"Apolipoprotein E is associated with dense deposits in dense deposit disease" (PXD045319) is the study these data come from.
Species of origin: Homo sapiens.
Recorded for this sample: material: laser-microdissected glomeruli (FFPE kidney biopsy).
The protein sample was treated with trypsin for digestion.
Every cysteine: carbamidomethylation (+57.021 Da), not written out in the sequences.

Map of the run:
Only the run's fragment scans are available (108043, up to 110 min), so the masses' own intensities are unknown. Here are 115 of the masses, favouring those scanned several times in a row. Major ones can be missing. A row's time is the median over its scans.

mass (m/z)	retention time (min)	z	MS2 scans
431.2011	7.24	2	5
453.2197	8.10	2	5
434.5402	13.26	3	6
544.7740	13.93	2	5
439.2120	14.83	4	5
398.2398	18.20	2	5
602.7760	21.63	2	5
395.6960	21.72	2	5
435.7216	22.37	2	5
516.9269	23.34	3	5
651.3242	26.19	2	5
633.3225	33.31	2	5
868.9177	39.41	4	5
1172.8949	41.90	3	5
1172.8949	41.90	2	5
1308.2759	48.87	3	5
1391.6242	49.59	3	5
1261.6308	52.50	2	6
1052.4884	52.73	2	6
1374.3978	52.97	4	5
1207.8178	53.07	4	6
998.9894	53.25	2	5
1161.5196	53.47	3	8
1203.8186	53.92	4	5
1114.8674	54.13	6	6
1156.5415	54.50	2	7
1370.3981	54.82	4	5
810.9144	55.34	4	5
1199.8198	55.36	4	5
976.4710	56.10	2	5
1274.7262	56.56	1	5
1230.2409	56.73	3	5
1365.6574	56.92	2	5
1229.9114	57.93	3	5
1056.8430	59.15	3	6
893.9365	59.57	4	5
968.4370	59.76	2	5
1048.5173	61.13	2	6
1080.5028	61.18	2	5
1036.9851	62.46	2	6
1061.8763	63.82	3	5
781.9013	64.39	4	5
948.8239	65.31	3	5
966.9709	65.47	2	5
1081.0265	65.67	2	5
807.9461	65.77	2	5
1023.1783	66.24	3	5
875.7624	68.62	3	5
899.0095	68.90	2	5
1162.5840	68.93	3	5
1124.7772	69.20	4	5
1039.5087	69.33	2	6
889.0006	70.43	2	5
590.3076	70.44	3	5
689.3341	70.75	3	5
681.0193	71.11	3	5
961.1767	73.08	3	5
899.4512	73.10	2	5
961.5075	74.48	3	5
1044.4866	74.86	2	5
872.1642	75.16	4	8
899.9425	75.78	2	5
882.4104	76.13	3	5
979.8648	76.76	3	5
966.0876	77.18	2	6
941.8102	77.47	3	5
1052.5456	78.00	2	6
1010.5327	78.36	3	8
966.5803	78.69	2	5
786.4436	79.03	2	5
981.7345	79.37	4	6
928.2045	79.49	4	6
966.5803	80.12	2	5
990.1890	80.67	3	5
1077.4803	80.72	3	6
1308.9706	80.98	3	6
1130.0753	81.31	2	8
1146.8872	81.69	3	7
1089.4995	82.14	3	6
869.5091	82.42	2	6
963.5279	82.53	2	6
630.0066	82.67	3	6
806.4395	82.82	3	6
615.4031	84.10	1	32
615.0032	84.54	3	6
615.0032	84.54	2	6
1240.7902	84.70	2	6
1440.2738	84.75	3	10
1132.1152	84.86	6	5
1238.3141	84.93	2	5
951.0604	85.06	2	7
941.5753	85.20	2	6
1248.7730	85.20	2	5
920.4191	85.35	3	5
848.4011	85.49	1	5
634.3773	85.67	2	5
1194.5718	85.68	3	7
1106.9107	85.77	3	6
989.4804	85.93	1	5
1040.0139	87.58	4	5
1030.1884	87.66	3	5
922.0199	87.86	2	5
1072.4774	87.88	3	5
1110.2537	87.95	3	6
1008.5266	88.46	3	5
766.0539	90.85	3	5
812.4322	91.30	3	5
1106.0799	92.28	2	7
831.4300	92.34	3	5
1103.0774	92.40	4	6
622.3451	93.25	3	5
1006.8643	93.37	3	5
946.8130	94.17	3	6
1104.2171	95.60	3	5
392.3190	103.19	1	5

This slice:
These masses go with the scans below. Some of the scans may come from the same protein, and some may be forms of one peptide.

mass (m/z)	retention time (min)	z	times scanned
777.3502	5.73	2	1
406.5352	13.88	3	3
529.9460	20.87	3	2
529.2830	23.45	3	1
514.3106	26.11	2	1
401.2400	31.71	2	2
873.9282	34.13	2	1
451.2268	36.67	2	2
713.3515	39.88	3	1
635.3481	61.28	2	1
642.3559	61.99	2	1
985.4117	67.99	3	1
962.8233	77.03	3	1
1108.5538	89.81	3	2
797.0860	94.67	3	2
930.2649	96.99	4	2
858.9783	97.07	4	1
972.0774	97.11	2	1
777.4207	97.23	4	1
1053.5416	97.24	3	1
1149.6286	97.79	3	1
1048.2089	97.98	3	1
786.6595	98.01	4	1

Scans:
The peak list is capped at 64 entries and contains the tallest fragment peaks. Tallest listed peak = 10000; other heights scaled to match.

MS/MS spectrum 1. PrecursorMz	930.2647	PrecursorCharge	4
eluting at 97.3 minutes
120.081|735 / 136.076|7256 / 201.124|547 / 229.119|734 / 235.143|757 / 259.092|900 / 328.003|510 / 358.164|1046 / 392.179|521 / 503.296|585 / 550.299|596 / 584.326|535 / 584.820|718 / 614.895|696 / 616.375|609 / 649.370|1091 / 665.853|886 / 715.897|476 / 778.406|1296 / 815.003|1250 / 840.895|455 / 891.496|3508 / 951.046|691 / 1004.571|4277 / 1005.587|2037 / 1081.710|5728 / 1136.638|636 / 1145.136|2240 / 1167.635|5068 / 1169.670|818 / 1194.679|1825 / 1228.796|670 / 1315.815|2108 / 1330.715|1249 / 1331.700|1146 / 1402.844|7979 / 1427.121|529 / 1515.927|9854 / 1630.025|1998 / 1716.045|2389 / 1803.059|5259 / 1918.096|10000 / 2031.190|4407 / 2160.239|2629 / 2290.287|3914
Fragment matches:
- 1081.71: y9
- 1228.80: y10 +F
- 614.90: y10^2
- 1315.82: y11 +S
- 1402.84: y12 +S
- 1515.93: y13 +I
- 815.00: y14^2 +L
- 1716.05: y15 +S
- 1803.06: y16 +S
- 1918.10: y17 +D
- 2031.19: y18 +L
- 2160.24: y19 +E
- 1145.14: y20^2 +E
- 1194.68: y21^2 +V
- 550.30: b5
- 649.37: b6 +V
- 778.41: b7 +E
- 891.50: b8 +L
- 1004.57: b9 +L
- 1167.64: b10 +Y
- 584.33: b10^2
- 1330.72: b11 +Y
- 665.85: b11^2
- 951.05: y17-NH3^2
- 1136.64: y20-NH3^2
- 201.12: int SL
- 229.12: int DI
- 259.09: int EE
- 358.16: int VEE
- 120.08: immonium F
- 136.08: immonium Y
Leading candidate: ADIHLVELLYYVEELDSSLISSFPLLKALK[Acetyl]TR
How sure: about even, 55%
Also possible: ADIHLVELLYYVEELDSSLISSFPLLK[Acetyl]ALKTR - less likely, 30%
The peaks do not settle the modification site.
Protein: Glutathione S-transferase A1 (GSTA1, P08263) (or a close relative)

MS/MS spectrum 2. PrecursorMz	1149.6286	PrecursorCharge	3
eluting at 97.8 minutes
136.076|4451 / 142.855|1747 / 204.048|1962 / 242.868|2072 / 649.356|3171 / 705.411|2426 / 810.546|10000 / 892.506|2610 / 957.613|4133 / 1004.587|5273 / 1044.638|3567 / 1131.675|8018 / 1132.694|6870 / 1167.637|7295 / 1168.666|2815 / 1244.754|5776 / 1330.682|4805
Fragment matches:
- 810.55: y7
- 957.61: y8 +F
- 1044.64: y9 +S
- 1131.68: y10 +S
- 1244.75: y11 +I
- 649.36: b6
- 1004.59: b9 +ELL
- 1167.64: b10 +Y
- 1330.68: b11 +Y
- 136.08: immonium Y
Leading candidate: ADIHLVELLYYVEELDSSLISSFPLLK[Formyl]ALK
How sure: less likely, 35%
Also possible: ADIHLVELLYYVEELDSSLISSFPLLKALK[Formyl] - less likely, 5%
The peaks do not settle the modification site.
Protein: Glutathione S-transferase A1 (GSTA1, P08263) (or a close relative), if the peptide is right

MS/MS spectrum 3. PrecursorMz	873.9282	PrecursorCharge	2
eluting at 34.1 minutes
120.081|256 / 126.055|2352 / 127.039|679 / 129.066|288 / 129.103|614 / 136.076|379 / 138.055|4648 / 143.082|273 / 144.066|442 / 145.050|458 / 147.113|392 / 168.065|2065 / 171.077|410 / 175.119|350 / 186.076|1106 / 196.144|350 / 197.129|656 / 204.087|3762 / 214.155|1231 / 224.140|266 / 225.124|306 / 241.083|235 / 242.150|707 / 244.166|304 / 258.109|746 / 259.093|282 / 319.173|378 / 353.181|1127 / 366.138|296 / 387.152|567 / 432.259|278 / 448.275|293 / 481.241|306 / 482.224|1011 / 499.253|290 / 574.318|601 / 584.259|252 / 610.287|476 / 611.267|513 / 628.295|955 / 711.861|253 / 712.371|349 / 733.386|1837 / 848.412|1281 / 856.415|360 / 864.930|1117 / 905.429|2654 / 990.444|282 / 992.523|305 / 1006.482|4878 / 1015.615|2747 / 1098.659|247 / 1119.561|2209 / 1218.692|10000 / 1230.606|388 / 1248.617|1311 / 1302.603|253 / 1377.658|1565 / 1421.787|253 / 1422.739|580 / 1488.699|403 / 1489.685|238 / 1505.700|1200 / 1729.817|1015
Fragment matches:
- 175.12: y1 +R
- 319.17: y3 +SG
- 432.26: y4 +L
- 733.39: y7 +TEA
- 848.41: y8 +N[Deamidated]
- 905.43: y9 +G
- 1006.48: y10 +T
- 1119.56: y11 +I
- 1248.62: y12 +E
- 1377.66: y13 +E
- 1505.70: y14 +Q
- 242.15: b2 +QI
- 499.25: b4 +QE
- 628.30: b5 +E
- 1230.61: y12-H2O
- 1488.70: y14-NH3
- 224.14: b2-H2O
- 225.12: b2-NH3
- 353.18: b3-NH3
- 481.24: b4-H2O
- 482.22: b4-NH3
- 610.29: b5-H2O
- 611.27: b5-NH3
- 214.16: a2
- 864.93: precursor-H2O^2
- 241.08: int EE-H2O
- 258.11: int QE
- 259.09: int EE
- 387.15: int QEE
Leading candidate: QIQEEITGN[Deamidated]TEALSGR
How sure: almost certain, 99%
Protein: Alpha-parvin (PARVA, Q9NVD7)

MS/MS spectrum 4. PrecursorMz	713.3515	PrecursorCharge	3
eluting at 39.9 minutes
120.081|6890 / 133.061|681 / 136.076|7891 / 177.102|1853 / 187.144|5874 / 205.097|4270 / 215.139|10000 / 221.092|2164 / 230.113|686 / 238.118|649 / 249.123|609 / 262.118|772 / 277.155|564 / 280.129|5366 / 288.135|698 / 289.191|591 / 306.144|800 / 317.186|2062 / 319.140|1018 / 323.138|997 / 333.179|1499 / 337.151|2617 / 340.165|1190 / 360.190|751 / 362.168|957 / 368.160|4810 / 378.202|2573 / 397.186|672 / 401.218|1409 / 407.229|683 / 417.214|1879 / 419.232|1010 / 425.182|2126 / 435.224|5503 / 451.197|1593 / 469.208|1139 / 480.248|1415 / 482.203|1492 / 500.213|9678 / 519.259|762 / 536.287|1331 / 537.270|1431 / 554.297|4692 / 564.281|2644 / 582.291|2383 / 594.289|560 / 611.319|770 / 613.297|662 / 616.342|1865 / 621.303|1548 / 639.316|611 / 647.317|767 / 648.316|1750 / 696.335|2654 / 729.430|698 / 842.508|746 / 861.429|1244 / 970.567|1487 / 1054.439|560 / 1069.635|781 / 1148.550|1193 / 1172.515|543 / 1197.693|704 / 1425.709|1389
Fragment matches: none made
Leading candidate: not identified

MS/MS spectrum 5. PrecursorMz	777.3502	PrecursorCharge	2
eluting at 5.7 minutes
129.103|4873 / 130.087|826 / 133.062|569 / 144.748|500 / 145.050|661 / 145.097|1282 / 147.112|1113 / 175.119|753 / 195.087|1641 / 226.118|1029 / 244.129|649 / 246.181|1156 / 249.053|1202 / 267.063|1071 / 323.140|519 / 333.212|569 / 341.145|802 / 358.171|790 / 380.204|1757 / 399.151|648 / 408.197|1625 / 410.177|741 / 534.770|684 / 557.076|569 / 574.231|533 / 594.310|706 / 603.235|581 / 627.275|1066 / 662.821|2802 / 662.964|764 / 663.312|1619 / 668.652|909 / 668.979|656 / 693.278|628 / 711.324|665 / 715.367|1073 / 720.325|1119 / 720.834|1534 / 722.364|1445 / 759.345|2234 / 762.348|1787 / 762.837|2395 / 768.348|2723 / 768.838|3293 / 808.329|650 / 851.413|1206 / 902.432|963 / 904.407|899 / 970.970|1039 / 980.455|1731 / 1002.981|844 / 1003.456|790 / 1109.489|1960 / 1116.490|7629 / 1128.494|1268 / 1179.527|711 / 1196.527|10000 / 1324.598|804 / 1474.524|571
Fragment matches:
- 147.11: y1 +K
- 246.18: y2 +V
- 333.21: y3 +S
- 594.31: y6 +SSS
- 722.36: y7 +Q
- 851.41: y8 +E
- 980.46: y9 +E
- 1109.49: y10 +E
- 1196.53: y11 +S
- 1324.60: y12 +K
- 662.82: y12^2
- 720.33: y13^2 +D
- 358.17: b3 +NDK
- 129.10: y1-H2O
- 130.09: y1-NH3
- 711.32: y13-H2O^2
- 341.15: b3-NH3
- 768.35: precursor-H2O^2
- 768.84: precursor-NH3^2
Leading candidate: NDKSEEEQSSSSVK
How sure: almost certain, 99%
Protein: Heterogeneous nuclear ribonucleoproteins C1/C2 (HNRNPC, P07910)

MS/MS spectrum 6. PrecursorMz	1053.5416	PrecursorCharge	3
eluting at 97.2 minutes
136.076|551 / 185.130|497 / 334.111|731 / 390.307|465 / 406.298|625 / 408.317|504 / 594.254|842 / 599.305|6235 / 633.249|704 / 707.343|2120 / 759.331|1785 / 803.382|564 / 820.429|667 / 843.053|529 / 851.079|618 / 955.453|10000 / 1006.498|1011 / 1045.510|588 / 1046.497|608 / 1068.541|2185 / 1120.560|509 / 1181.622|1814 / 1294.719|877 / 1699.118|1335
Fragment matches:
- 599.31: y5
- 759.33: y6 +C
- 955.45: y8 +PV
- 1068.54: y9 +L
- 1181.62: y10 +L
- 1294.72: y11 +L
- 185.13: b2 +AL
- 707.34: b6
- 820.43: b7 +I
- 1006.50: b9 +EG
- 136.08: immonium Y
Leading candidate: ALIDMYIEGIADLGEM[Oxidation]ILLLPVCPPEEK
How sure: highly likely, 90%
Protein: Glutathione S-transferase A1 (GSTA1, P08263)

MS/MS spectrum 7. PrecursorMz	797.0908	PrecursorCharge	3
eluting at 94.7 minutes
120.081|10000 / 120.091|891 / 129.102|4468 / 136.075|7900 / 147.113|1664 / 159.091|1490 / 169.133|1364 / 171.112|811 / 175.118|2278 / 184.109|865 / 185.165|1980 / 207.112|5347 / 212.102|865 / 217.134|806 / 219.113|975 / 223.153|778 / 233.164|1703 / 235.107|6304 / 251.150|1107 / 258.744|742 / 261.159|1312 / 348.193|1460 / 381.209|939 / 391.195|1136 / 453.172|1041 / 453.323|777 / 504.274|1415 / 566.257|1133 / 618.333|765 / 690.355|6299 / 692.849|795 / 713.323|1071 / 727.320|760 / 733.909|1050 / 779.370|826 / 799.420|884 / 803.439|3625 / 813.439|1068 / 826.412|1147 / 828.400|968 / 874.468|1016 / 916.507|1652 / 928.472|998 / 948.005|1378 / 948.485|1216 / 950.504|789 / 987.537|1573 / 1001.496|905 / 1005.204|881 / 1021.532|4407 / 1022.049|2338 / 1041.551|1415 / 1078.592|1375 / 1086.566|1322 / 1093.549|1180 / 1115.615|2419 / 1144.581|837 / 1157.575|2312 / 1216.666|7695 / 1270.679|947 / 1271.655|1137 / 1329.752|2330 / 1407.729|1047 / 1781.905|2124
Fragment matches:
- 175.12: y1 +R
- 391.20: y3 +SQ[Deamidated]
- 504.27: y4 +L
- 690.36: y5 +W
- 803.44: y6 +I
- 1115.62: y9 +QAL
- 1216.67: y10 +T
- 1329.75: y11 +I
- 733.91: y12^2 +H
- 1781.91: y15 +DEA
- 948.01: y16^2 +I
- 1021.53: y17^2 +F
- 235.11: b2 +AY
- 348.19: b3 +I
- 692.85: b12-H2O^2
- 207.11: a2
- 223.15: int HI-CO
- 233.16: int IF-CO
- 251.15: int HI
- 261.16: int IF
- 453.17: int DEAH
- 120.08: immonium F
- 136.08: immonium Y
- 159.09: immonium W
Leading candidate: AYIFIDEAHITQALIWLSQ[Deamidated]R
How sure: almost certain, 98%
Protein: Alpha-2-macroglobulin (A2M, P01023)

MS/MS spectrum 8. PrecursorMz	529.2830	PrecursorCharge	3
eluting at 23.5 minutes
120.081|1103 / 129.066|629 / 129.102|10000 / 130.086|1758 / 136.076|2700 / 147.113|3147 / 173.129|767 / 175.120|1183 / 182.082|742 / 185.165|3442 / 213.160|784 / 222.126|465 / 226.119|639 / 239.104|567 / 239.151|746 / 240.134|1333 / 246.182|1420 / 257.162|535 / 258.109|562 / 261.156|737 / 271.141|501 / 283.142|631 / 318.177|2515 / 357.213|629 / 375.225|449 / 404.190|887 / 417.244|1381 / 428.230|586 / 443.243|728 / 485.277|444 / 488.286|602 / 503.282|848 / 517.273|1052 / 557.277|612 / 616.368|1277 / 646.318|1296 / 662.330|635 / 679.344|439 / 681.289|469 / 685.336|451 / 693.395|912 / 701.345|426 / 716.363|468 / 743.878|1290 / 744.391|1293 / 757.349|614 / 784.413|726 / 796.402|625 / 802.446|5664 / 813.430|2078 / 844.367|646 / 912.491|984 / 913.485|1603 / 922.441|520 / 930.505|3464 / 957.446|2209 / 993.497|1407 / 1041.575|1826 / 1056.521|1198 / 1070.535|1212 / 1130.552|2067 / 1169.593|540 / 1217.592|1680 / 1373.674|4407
Fragment matches:
- 147.11: y1 +K
- 261.16: y2 +N
- 318.18: y3 +G
- 417.24: y4 +V
- 693.40: y6 +YL
- 993.50: y9 +GQD
- 1130.55: y10 +H
- 1217.59: y11 +S
- 1373.67: y12 +K[Formyl]
- 743.88: y13^2 +L
- 213.16: b2 +VL
- 1056.52: b9
- 1169.59: b10 +L
- 129.10: y1-H2O
- 130.09: y1-NH3
- 557.28: y10-NH3^2
- 185.17: a2
- 271.14: int VGN
- 357.21: int LK[Formyl]S
- 136.08: immonium Y
Leading candidate: VLK[Formyl]SHGQDYLVGNK
How sure: highly likely, 85%
Protein: Glutathione S-transferase A1 (GSTA1, P08263) (or a close relative)

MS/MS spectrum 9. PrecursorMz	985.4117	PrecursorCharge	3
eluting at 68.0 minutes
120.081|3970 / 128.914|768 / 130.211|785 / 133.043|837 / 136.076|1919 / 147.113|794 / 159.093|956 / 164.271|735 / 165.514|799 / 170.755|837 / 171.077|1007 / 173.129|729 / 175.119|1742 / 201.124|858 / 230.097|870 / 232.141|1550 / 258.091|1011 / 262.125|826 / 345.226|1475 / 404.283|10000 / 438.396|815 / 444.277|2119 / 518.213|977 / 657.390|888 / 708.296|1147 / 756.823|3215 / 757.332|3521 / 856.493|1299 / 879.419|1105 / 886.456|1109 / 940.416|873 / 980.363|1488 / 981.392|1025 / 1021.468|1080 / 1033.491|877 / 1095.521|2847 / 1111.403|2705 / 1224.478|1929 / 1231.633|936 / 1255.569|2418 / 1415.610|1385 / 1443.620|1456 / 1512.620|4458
Fragment matches:
- 175.12: y1 +R
- 232.14: y2 +G
- 345.23: y3 +I
- 1095.52: y10
- 1255.57: y11 +C
- 1415.61: y12 +C
- 708.30: y12^2
- 1512.62: y13 +P
- 756.82: y13^2
- 980.36: b7
- 1111.40: b8 +M
- 1224.48: b9 +L
- 1021.47: y9-NH3
- 230.10: int PC-CO
- 258.09: int PC
- 120.08: immonium F
- 133.04: immonium C(cam)
- 136.08: immonium Y
- 757.33: y13^2+i
Leading candidate: YCEHDFQMLFAPCCGSCGEFIIGR
How sure: highly likely, 90%
Protein: LIM and senescent cell antigen-like-containing domain protein 2 (LIMS2, Q7Z4I7)

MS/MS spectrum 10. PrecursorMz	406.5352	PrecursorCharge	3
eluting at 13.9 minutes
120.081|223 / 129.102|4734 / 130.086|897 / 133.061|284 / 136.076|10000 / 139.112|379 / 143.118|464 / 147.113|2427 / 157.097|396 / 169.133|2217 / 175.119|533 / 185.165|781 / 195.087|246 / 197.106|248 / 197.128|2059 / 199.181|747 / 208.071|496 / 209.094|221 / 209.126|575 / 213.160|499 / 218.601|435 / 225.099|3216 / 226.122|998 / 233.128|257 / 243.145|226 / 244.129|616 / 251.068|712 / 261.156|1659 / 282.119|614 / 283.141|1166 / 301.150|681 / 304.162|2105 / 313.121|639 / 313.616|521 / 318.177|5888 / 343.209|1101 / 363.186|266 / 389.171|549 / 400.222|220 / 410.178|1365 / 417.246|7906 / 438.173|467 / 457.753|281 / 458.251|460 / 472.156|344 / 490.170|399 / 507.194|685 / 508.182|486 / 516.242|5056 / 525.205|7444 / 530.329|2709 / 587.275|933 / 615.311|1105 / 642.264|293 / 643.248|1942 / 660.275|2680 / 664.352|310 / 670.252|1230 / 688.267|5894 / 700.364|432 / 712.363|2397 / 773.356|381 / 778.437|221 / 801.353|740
Compared with scan 8, the neutral mass is about 368.24 Da lighter. The peaks in common include scan 8's y1, y2, y3 and y4. Shifted by that mass: scan 8's b9 to 688.27 (b6 here), b10 to 801.35 (b7 here).
Fragment matches:
- 147.11: y1 +K
- 261.16: y2 +N
- 318.18: y3 +G
- 417.25: y4 +V
- 209.13: y4^2
- 530.33: y5 +L
- 225.10: b2 +SH
- 282.12: b3 +G
- 410.18: b4 +Q
- 525.21: b5 +D
- 688.27: b6 +Y
- 801.35: b7 +L
- 129.10: y1-H2O
- 130.09: y1-NH3
- 243.15: y2-H2O
- 244.13: y2-NH3
- 301.15: y3-NH3
- 400.22: y4-NH3
- 507.19: b5-H2O
- 508.18: b5-NH3
- 670.25: b6-H2O
- 660.28: a6
- 773.36: a7
- 157.10: int VG
- 185.17: int LV-CO
- 195.09: int HG
- 213.16: int LV
- 438.17: int HGQD
- 136.08: immonium Y
Leading candidate: SHGQDYLVGNK
How sure: almost certain, 99%
Protein: Glutathione S-transferase A1 (GSTA1, P08263) (or a close relative)

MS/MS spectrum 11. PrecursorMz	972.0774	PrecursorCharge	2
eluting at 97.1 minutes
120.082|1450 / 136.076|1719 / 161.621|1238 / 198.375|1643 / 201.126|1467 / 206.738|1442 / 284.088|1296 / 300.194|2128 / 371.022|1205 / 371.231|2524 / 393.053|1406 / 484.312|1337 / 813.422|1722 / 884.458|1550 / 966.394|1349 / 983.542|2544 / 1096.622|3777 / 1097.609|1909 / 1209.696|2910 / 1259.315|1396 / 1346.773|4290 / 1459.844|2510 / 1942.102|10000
Fragment matches:
- 813.42: y6
- 884.46: y7 +A
- 983.54: y8 +V
- 1096.62: y9 +L
- 1209.70: y10 +L
- 1346.77: y11 +H
- 1459.84: y12 +L
- 201.13: b2 +SL
- 300.19: b3 +V
- 371.23: b4 +A
- 484.31: b5 +I
- 120.08: immonium F
- 136.08: immonium Y
Leading candidate: SLVAILHLLVALSQYFR
How sure: almost certain, 99%
Protein: Alpha-parvin (PARVA, Q9NVD7)

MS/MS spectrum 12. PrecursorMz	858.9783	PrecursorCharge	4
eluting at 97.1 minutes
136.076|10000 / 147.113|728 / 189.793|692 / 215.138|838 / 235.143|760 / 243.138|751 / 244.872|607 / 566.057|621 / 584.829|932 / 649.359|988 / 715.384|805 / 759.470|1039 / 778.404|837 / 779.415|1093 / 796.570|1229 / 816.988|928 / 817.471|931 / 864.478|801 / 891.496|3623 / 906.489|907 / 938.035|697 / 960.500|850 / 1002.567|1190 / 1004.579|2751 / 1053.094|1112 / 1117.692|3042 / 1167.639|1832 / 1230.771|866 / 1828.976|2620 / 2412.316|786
Fragment matches:
- 147.11: y1 +K
- 796.57: y7
- 1117.69: y10 +SSF
- 1230.77: y11 +I
- 759.47: y14^2 +SSL
- 816.99: y15^2 +D
- 938.04: y17^2 +EL
- 1002.57: y18^2 +E
- 649.36: b6
- 778.40: b7 +E
- 891.50: b8 +L
- 1004.58: b9 +L
- 1167.64: b10 +Y
- 715.38: b12^2 +YV
- 2412.32: y21-NH3
- 136.08: immonium Y
Leading candidate: ADIHLVELLYYVEELDSSLISSFPLLK[Methyl]ALK
How sure: less likely, 35%
Protein: Glutathione S-transferase A1 (GSTA1, P08263) (or a close relative), if the peptide is right

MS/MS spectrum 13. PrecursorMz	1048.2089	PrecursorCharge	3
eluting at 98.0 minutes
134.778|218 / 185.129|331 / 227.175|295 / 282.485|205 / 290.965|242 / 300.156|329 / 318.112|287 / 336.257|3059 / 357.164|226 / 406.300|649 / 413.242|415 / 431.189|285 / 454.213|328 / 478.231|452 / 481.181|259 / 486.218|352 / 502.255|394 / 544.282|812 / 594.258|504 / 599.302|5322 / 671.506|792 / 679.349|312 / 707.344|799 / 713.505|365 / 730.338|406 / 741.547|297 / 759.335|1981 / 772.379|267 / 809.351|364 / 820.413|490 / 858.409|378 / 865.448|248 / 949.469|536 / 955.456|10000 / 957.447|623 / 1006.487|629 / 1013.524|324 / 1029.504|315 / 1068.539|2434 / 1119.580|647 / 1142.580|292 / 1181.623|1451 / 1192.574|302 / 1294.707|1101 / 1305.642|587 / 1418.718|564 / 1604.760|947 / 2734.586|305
Compared with scan 6, this peptide measures about 16.00 Da lighter. The peaks in common include scan 6's b6, b9, y5, y6, y8, y9, y10 and y11.
Fragment matches:
- 502.26: y4
- 599.30: y5 +P
- 300.16: y5^2
- 759.34: y6 +C
- 858.41: y7 +V
- 955.46: y8 +P
- 478.23: y8^2
- 1068.54: y9 +L
- 1181.62: y10 +L
- 1294.71: y11 +L
- 185.13: b2 +AL
- 413.24: b4 +ID
- 544.28: b5 +M
- 707.34: b6 +Y
- 949.47: b8 +IE
- 1006.49: b9 +G
- 1119.58: b10 +I
- 1305.64: b12 +AD
- 1418.72: b13 +L
- 679.35: a6
- 227.18: int LI
- 318.11: int GEM
- 454.21: int PVCP
Leading candidate: ALIDMYIEGIADLGEMILLLPVCPPEEK
How sure: almost certain, 99%
Protein: Glutathione S-transferase A1 (GSTA1, P08263)

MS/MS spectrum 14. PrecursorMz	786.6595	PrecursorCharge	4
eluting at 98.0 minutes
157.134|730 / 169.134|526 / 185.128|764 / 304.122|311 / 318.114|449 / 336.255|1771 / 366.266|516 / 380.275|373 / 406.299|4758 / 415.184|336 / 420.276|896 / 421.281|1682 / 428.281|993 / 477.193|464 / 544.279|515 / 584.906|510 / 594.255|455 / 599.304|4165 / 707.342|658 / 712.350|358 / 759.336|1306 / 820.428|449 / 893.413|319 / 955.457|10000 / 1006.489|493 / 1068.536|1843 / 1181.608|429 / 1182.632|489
Fragment matches:
- 599.30: y5
- 759.34: y6 +C
- 955.46: y8 +PV
- 1068.54: y9 +L
- 1181.61: y10 +L
- 185.13: b2 +AL
- 544.28: b5 +IDM
- 707.34: b6 +Y
- 820.43: b7 +I
- 1006.49: b9 +EG
- 157.13: a2
- 318.11: int GEM
- 415.18: int DLGE
Leading candidate: ALIDMYIEGIADLGEMILLLPVCPPEEK picked at isotope +1
How sure: highly likely, 90%
Protein: Glutathione S-transferase A1 (GSTA1, P08263)

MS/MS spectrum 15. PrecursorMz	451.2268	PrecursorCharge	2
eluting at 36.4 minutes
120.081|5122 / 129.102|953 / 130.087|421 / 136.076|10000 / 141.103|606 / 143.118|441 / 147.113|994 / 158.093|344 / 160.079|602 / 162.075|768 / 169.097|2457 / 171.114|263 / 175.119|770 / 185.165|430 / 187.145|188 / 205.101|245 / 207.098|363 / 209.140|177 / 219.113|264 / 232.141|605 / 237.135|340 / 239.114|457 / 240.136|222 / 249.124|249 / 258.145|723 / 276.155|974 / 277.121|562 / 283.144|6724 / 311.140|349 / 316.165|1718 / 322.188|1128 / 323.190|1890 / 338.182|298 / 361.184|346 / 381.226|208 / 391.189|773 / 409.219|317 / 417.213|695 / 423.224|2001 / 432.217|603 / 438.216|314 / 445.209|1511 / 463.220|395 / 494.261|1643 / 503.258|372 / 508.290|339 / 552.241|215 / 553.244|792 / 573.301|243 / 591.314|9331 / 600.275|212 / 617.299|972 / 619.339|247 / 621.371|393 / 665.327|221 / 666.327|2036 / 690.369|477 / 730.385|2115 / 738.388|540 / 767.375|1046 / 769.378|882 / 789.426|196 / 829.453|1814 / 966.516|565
Fragment matches:
- 147.11: y1 +K
- 276.16: y2 +E
- 423.22: y3 +F
- 494.26: y4 +A
- 591.31: y5 +P
- 738.39: y6 +F
- 311.14: b2 +YF
- 129.10: y1-H2O
- 130.09: y1-NH3
- 258.15: y2-H2O
- 573.30: y5-H2O
- 361.18: y6-NH3^2
- 283.14: a2
- 141.10: int PA-CO
- 169.10: int PA
- 219.11: int AF
- 249.12: int FE-CO
- 277.12: int FE
- 316.17: int FPA
- 445.21: int PAFE
- 120.08: immonium F
- 136.08: immonium Y
Leading candidate: YFPAFEK
How sure: almost certain, 99%
Protein: Glutathione S-transferase A1 (GSTA1, P08263) (or a close relative)
Probably co-isolated: LGITHVLNAAEGR/3 at m/z 450.92, with b2 171.11, y1 175.12, y2 232.14, y4 432.22, y5 503.26, y6 617.30, b6 621.37, y7 730.39, y8 829.45, y9 966.52

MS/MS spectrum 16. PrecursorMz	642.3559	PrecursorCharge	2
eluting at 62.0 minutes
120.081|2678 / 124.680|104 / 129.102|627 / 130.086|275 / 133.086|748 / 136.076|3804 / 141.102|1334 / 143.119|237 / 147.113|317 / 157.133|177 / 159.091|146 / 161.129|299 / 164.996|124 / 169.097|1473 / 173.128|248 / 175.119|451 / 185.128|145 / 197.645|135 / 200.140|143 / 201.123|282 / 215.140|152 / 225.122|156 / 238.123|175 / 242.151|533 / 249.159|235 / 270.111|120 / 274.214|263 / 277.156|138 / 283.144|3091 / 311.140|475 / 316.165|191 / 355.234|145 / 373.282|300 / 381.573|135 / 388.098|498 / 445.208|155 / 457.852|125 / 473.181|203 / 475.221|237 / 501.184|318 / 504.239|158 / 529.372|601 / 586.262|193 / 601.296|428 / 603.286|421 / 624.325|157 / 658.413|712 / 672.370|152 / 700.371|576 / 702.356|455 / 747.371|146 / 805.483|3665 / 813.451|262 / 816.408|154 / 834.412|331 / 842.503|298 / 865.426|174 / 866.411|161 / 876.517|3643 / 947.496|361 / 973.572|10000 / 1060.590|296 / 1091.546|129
Compared with scan 15, the neutral mass is about 382.26 Da heavier. Recurring here: scan 15's b2 and y1. Moved by the same mass: scan 15's y2 to 658.41 (y5 here), y3 to 805.48 (y6 here), y4 to 876.52 (y7 here), y5 to 973.57 (y8 here).
Fragment matches:
- 147.11: y1 +K
- 529.37: y4 +K[Acetyl]VL
- 658.41: y5 +E
- 805.48: y6 +F
- 876.52: y7 +A
- 973.57: y8 +P
- 311.14: b2 +YF
- 129.10: y1-H2O
- 130.09: y1-NH3
- 283.14: a2
- 141.10: int PA-CO
- 169.10: int PA
- 316.17: int FPA
- 445.21: int PAFE
- 120.08: immonium F
- 136.08: immonium Y
- 143.12: immonium K(ac)
Leading candidate: YFPAFEK[Acetyl]VLK
How sure: highly likely, 90%
Protein: Glutathione S-transferase A1 (GSTA1, P08263) (or a close relative)

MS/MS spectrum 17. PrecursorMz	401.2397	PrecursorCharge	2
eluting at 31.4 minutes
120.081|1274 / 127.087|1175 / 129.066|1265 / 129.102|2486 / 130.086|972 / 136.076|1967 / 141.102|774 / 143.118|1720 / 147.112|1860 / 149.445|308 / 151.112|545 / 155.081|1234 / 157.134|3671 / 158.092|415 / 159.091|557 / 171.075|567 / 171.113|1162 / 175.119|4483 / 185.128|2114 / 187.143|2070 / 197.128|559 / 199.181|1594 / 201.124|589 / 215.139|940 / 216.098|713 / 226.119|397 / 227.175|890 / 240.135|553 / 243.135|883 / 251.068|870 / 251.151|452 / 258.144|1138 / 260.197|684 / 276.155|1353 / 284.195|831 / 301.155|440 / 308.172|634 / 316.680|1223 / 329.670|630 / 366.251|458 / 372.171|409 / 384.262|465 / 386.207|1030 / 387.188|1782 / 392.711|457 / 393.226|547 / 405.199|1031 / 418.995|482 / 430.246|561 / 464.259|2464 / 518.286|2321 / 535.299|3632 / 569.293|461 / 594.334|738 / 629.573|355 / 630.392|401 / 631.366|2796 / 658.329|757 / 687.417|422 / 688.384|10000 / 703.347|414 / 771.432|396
Fragment matches:
- 147.11: y1 +K
- 276.16: y2 +E
- 405.20: y3 +E
- 518.29: y4 +L
- 631.37: y5 +L
- 688.38: y6 +G
- 171.11: b2 +LG
- 284.20: b3 +L
- 129.10: y1-H2O
- 130.09: y1-NH3
- 258.14: y2-H2O
- 387.19: y3-H2O
- 143.12: a2
Leading candidate: LGLLEEK
How sure: almost certain, 98%
Protein: A-type potassium channel modulatory protein DPP6 (DPP6, P42658) (or a close relative)

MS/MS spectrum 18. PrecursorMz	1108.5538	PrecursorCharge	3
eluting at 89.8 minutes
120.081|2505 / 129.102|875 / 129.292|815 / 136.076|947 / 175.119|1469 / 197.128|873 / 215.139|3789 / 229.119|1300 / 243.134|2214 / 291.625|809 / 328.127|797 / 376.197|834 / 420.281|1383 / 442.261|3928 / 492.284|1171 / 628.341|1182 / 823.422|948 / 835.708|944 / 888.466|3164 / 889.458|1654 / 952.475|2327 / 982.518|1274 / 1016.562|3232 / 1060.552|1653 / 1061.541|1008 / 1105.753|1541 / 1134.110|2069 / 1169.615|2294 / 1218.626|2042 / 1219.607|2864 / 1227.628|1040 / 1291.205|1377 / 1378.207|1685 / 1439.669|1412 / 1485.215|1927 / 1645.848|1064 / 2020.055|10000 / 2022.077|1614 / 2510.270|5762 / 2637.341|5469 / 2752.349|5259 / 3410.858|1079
Fragment matches: none made
Leading candidate: unidentified

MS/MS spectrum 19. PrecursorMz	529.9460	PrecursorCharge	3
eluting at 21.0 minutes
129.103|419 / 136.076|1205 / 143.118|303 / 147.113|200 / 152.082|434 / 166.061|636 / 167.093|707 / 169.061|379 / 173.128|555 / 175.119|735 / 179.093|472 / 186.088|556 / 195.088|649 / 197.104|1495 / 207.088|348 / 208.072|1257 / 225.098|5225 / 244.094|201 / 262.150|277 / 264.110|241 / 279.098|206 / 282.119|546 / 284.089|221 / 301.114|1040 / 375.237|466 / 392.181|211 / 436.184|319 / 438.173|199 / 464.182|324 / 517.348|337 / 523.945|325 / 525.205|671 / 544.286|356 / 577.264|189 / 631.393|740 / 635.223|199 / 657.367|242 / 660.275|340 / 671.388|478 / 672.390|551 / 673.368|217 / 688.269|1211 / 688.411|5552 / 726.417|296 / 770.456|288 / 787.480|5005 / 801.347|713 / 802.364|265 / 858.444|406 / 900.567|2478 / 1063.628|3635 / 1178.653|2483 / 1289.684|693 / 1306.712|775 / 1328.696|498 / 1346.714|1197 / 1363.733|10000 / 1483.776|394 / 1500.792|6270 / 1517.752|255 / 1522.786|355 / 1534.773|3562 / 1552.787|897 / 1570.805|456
Against scan 10, this peptide measures about 370.23 Da heavier. Recurring here: that scan's b2, b3, b5, b6 and b7. Moved by the same mass: that scan's y1 to 517.35 (y4 here), y2 to 631.39 (y5 here), y3 to 688.41 (y6 here), y4 to 787.48 (y7 here), y5 to 900.57 (y8 here).
Fragment matches:
- 175.12: y1 +R
- 262.15: y2 +S
- 375.24: y3 +L
- 517.35: y4 +K[Methyl]
- 631.39: y5 +N
- 688.41: y6 +G
- 787.48: y7 +V
- 900.57: y8 +L
- 1063.63: y9 +Y
- 1178.65: y10 +D
- 1306.71: y11 +Q
- 1363.73: y12 +G
- 1500.79: y13 +H
- 225.10: b2 +SH
- 282.12: b3 +G
- 525.21: b5 +QD
- 688.27: b6 +Y
- 801.35: b7 +L
- 671.39: y6-NH3
- 770.46: y7-NH3
- 1289.68: y11-NH3
- 1346.71: y12-NH3
- 673.37: y12-H2O^2
- 1483.78: y13-NH3
- 207.09: b2-H2O
- 264.11: b3-H2O
- 197.10: a2
- 660.28: a6
- 523.95: precursor-H2O^3
- 167.09: int HG-CO
- 186.09: int GQ
- 195.09: int HG
- 244.09: int QD
- 279.10: int DY
- 301.11: int GQD
- 392.18: int DYL
- 438.17: int HGQD
- 464.18: int GQDY
- 136.08: immonium Y
Leading candidate: SHGQDYLVGNK[Methyl]LSR
How sure: highly likely, 90%
Protein: Glutathione S-transferase A1 (GSTA1, P08263) (or a close relative)

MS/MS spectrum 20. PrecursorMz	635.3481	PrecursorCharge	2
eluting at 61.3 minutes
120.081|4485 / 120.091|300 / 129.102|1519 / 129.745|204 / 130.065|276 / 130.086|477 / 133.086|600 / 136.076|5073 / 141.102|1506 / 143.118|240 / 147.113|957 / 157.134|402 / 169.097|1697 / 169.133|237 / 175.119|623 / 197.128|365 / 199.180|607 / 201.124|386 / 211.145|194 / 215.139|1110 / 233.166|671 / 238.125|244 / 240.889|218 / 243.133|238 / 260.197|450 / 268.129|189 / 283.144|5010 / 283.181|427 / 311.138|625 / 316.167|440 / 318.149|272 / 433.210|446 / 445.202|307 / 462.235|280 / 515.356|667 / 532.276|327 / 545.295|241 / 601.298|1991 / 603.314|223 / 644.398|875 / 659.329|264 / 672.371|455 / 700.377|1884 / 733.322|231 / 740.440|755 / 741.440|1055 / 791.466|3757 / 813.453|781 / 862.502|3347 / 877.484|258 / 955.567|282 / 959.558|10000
Against scan 16, the neutral mass is about 14.02 Da lighter. The peaks in common include scan 16's b2 and y1. Moved by the same mass: that scan's y4 to 515.36, y5 to 644.40, y6 to 791.47, y7 to 862.50, y8 to 959.56.
Fragment matches:
- 147.11: y1 +K
- 260.20: y2 +L
- 515.36: y4 +K[Formyl]V
- 644.40: y5 +E
- 791.47: y6 +F
- 862.50: y7 +A
- 959.56: y8 +P
- 311.14: b2 +YF
- 129.10: y1-H2O
- 130.09: y1-NH3
- 283.14: a2
- 141.10: int PA-CO
- 169.10: int PA
- 316.17: int FPA
- 433.21: int FEK[Formyl]
- 532.28: int FEK[Formyl]V
- 601.30: int PAFEK[Formyl]
- 120.08: immonium F
- 136.08: immonium Y
Leading candidate: YFPAFEK[Formyl]VLK
How sure: highly likely, 90%
Protein: Glutathione S-transferase A1 (GSTA1, P08263) (or a close relative)

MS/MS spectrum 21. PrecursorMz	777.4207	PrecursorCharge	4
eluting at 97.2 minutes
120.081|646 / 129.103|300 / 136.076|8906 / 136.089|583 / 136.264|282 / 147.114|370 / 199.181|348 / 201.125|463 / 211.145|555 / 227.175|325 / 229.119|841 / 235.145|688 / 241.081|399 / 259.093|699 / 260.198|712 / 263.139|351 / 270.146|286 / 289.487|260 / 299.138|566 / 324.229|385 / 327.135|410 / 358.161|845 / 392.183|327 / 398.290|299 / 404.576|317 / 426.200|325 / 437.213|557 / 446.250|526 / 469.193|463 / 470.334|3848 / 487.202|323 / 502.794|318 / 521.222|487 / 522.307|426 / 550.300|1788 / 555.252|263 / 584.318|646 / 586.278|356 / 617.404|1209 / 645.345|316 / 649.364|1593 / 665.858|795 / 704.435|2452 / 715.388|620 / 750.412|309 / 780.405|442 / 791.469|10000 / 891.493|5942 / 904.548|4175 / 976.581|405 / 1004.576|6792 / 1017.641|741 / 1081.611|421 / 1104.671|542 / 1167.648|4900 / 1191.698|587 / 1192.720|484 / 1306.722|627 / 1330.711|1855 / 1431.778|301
Fragment matches:
- 147.11: y1 +K
- 260.20: y2 +L
- 470.33: y4 +PL
- 617.40: y5 +F
- 704.44: y6 +S
- 791.47: y7 +S
- 904.55: y8 +I
- 1017.64: y9 +L
- 1104.67: y10 +S
- 1191.70: y11 +S
- 1306.72: y12 +D
- 437.21: b4
- 550.30: b5 +L
- 649.36: b6 +V
- 891.49: b8 +EL
- 446.25: b8^2
- 1004.58: b9 +L
- 502.79: b9^2
- 1167.65: b10 +Y
- 584.32: b10^2
- 1330.71: b11 +Y
- 665.86: b11^2
- 715.39: b12^2 +V
- 129.10: y1-H2O
- 645.35: y12-NH3^2
- 522.31: a5
- 976.58: a9
- 199.18: int LL-CO
- 201.13: int SL
- 211.15: int PL
- 227.18: int LL
- 229.12: int DI
- 235.15: int YV-CO
- 241.08: int EE-H2O
- 259.09: int EE
- 263.14: int YV
- 299.14: int YY-CO
- 324.23: int PLL
- 327.14: int YY
- 358.16: int VEE
- 392.18: int YVE
- 426.20: int YYV
- 487.20: int EELD
- 521.22: int YVEE
- 120.08: immonium F
- 136.08: immonium Y
Leading candidate: ADIHLVELLYYVEELDSSLISSFPLLK
How sure: almost certain, 99%
Protein: Glutathione S-transferase A1 (GSTA1, P08263) (or a close relative)

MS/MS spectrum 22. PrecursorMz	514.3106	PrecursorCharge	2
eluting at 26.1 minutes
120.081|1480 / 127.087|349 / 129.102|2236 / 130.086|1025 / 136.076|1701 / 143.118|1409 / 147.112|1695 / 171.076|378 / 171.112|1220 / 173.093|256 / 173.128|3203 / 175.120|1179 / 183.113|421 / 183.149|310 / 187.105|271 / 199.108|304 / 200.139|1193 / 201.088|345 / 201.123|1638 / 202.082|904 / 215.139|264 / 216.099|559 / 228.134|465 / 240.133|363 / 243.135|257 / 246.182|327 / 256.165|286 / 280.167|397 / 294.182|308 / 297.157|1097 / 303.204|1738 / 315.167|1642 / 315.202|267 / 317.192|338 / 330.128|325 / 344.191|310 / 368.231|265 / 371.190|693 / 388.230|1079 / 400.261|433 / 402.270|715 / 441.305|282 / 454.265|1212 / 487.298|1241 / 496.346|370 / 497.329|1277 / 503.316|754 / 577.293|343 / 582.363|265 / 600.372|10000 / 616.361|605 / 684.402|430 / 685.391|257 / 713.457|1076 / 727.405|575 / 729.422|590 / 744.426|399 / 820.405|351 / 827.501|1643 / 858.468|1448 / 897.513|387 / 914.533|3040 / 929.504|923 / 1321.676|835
Fragment matches:
- 147.11: y1 +K
- 303.20: y2 +K[Formyl]
- 402.27: y3 +V
- 503.32: y4 +T
- 600.37: y5 +P
- 713.46: y6 +L
- 827.50: y7 +N
- 914.53: y8 +S
- 201.12: b2 +IS
- 315.17: b3 +N
- 129.10: y1-H2O
- 130.09: y1-NH3
- 582.36: y5-H2O
- 897.51: y8-NH3
- 183.11: b2-H2O
- 297.16: b3-H2O
- 173.13: a2
- 171.11: int PT-CO
- 199.11: int PT
- 200.14: int NL-CO
- 202.08: int SN
- 228.13: int NL
- 256.17: int VK[Formyl]
- 454.27: int PTVK[Formyl]
Leading candidate: ISNLPTVK[Formyl]K
How sure: highly likely, 90%
Protein: Glutathione S-transferase A1 (GSTA1, P08263) (or a close relative)

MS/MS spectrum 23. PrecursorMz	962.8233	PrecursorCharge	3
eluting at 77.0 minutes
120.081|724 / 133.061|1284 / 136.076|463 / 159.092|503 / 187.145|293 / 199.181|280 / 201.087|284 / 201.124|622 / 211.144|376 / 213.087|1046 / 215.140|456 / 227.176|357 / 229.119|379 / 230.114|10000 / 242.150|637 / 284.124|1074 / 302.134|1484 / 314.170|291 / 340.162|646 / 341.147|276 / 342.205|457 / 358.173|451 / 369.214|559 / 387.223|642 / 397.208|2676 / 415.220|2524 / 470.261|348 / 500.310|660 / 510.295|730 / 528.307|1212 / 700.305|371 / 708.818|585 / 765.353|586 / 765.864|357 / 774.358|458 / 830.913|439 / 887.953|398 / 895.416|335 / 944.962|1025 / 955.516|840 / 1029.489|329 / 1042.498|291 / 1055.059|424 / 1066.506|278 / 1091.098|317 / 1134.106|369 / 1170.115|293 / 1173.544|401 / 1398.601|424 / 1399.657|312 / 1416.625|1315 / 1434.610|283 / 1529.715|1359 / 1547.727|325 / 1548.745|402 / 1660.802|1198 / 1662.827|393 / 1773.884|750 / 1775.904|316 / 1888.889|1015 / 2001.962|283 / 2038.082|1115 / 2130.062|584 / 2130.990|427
Fragment matches:
- 955.52: y16^2
- 2038.08: y17 +Q
- 1134.11: y19^2 +TQ
- 230.11: b2 +QT
- 1660.80: b14
- 830.91: b14^2
- 1773.88: b15 +L
- 415.22: y7-H2O^2
- 213.09: b2-NH3
- 341.15: b3-H2O
- 340.16: int TQQ-H2O
- 358.17: int TQQ
Leading candidate: QTEM[Oxidation]LTQQRDTAIQLQHQCALSLR picked at isotope +1
How sure: less likely, 25%
Protein: Disks large homolog 5 (DLG5, Q8TDM6), if the peptide is right

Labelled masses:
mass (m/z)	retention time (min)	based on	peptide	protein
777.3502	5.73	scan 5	NDKSEEEQSSSSVK	HNRNPC
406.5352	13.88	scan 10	SHGQDYLVGNK	GSTA1 (or a close relative)
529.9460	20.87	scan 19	SHGQDYLVGNK[Methyl]LSR	GSTA1 (or a close relative)
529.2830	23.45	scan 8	VLK[Formyl]SHGQDYLVGNK	GSTA1 (or a close relative)
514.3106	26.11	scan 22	ISNLPTVK[Formyl]K	GSTA1 (or a close relative)
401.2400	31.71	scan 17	LGLLEEK	DPP6 (or a close relative)
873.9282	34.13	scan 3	QIQEEITGN[Deamidated]TEALSGR	PARVA
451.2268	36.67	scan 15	YFPAFEK	GSTA1 (or a close relative)
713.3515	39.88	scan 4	unlabelled	-
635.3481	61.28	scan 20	YFPAFEK[Formyl]VLK	GSTA1 (or a close relative)
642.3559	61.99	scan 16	YFPAFEK[Acetyl]VLK	GSTA1 (or a close relative)
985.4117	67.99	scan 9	YCEHDFQMLFAPCCGSCGEFIIGR	LIMS2
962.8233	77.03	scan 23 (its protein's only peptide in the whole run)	QTEM[Oxidation]LTQQRDTAIQLQHQCALSLR picked at isotope +1 (only a guess)	DLG5, if the peptide is right (rests on one peptide)
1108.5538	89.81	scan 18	unlabelled	-
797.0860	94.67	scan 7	AYIFIDEAHITQALIWLSQ[Deamidated]R	A2M
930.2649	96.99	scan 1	ADIHLVELLYYVEELDSSLISSFPLLKALK[Acetyl]TR (site uncertain)	GSTA1 (or a close relative)
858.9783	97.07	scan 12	ADIHLVELLYYVEELDSSLISSFPLLK[Methyl]ALK (only a guess)	GSTA1 (or a close relative), if the peptide is right
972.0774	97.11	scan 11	SLVAILHLLVALSQYFR	PARVA
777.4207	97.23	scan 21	ADIHLVELLYYVEELDSSLISSFPLLK	GSTA1 (or a close relative)
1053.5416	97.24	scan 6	ALIDMYIEGIADLGEM[Oxidation]ILLLPVCPPEEK	GSTA1
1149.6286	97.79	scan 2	ADIHLVELLYYVEELDSSLISSFPLLK[Formyl]ALK (only a guess)	GSTA1 (or a close relative), if the peptide is right
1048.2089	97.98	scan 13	ALIDMYIEGIADLGEMILLLPVCPPEEK	GSTA1
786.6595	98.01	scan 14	ALIDMYIEGIADLGEMILLLPVCPPEEK picked at isotope +1	GSTA1

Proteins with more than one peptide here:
- Scans 1, 6, 8, 10, 13, 14, 15, 16, 19, 20, 21 and 22: 9 peptides of Glutathione S-transferase A1 (GSTA1, P08263). These scans cover residues 90-117 and 132-196 of its 222 residues. 8 of the peptides could also come from a close relative. Scans 2 and 12 may belong here too.
- Scans 3 and 11: 2 peptides of Alpha-parvin (PARVA, Q9NVD7). These scans cover residues 186-202 and 229-244 of its 372 residues.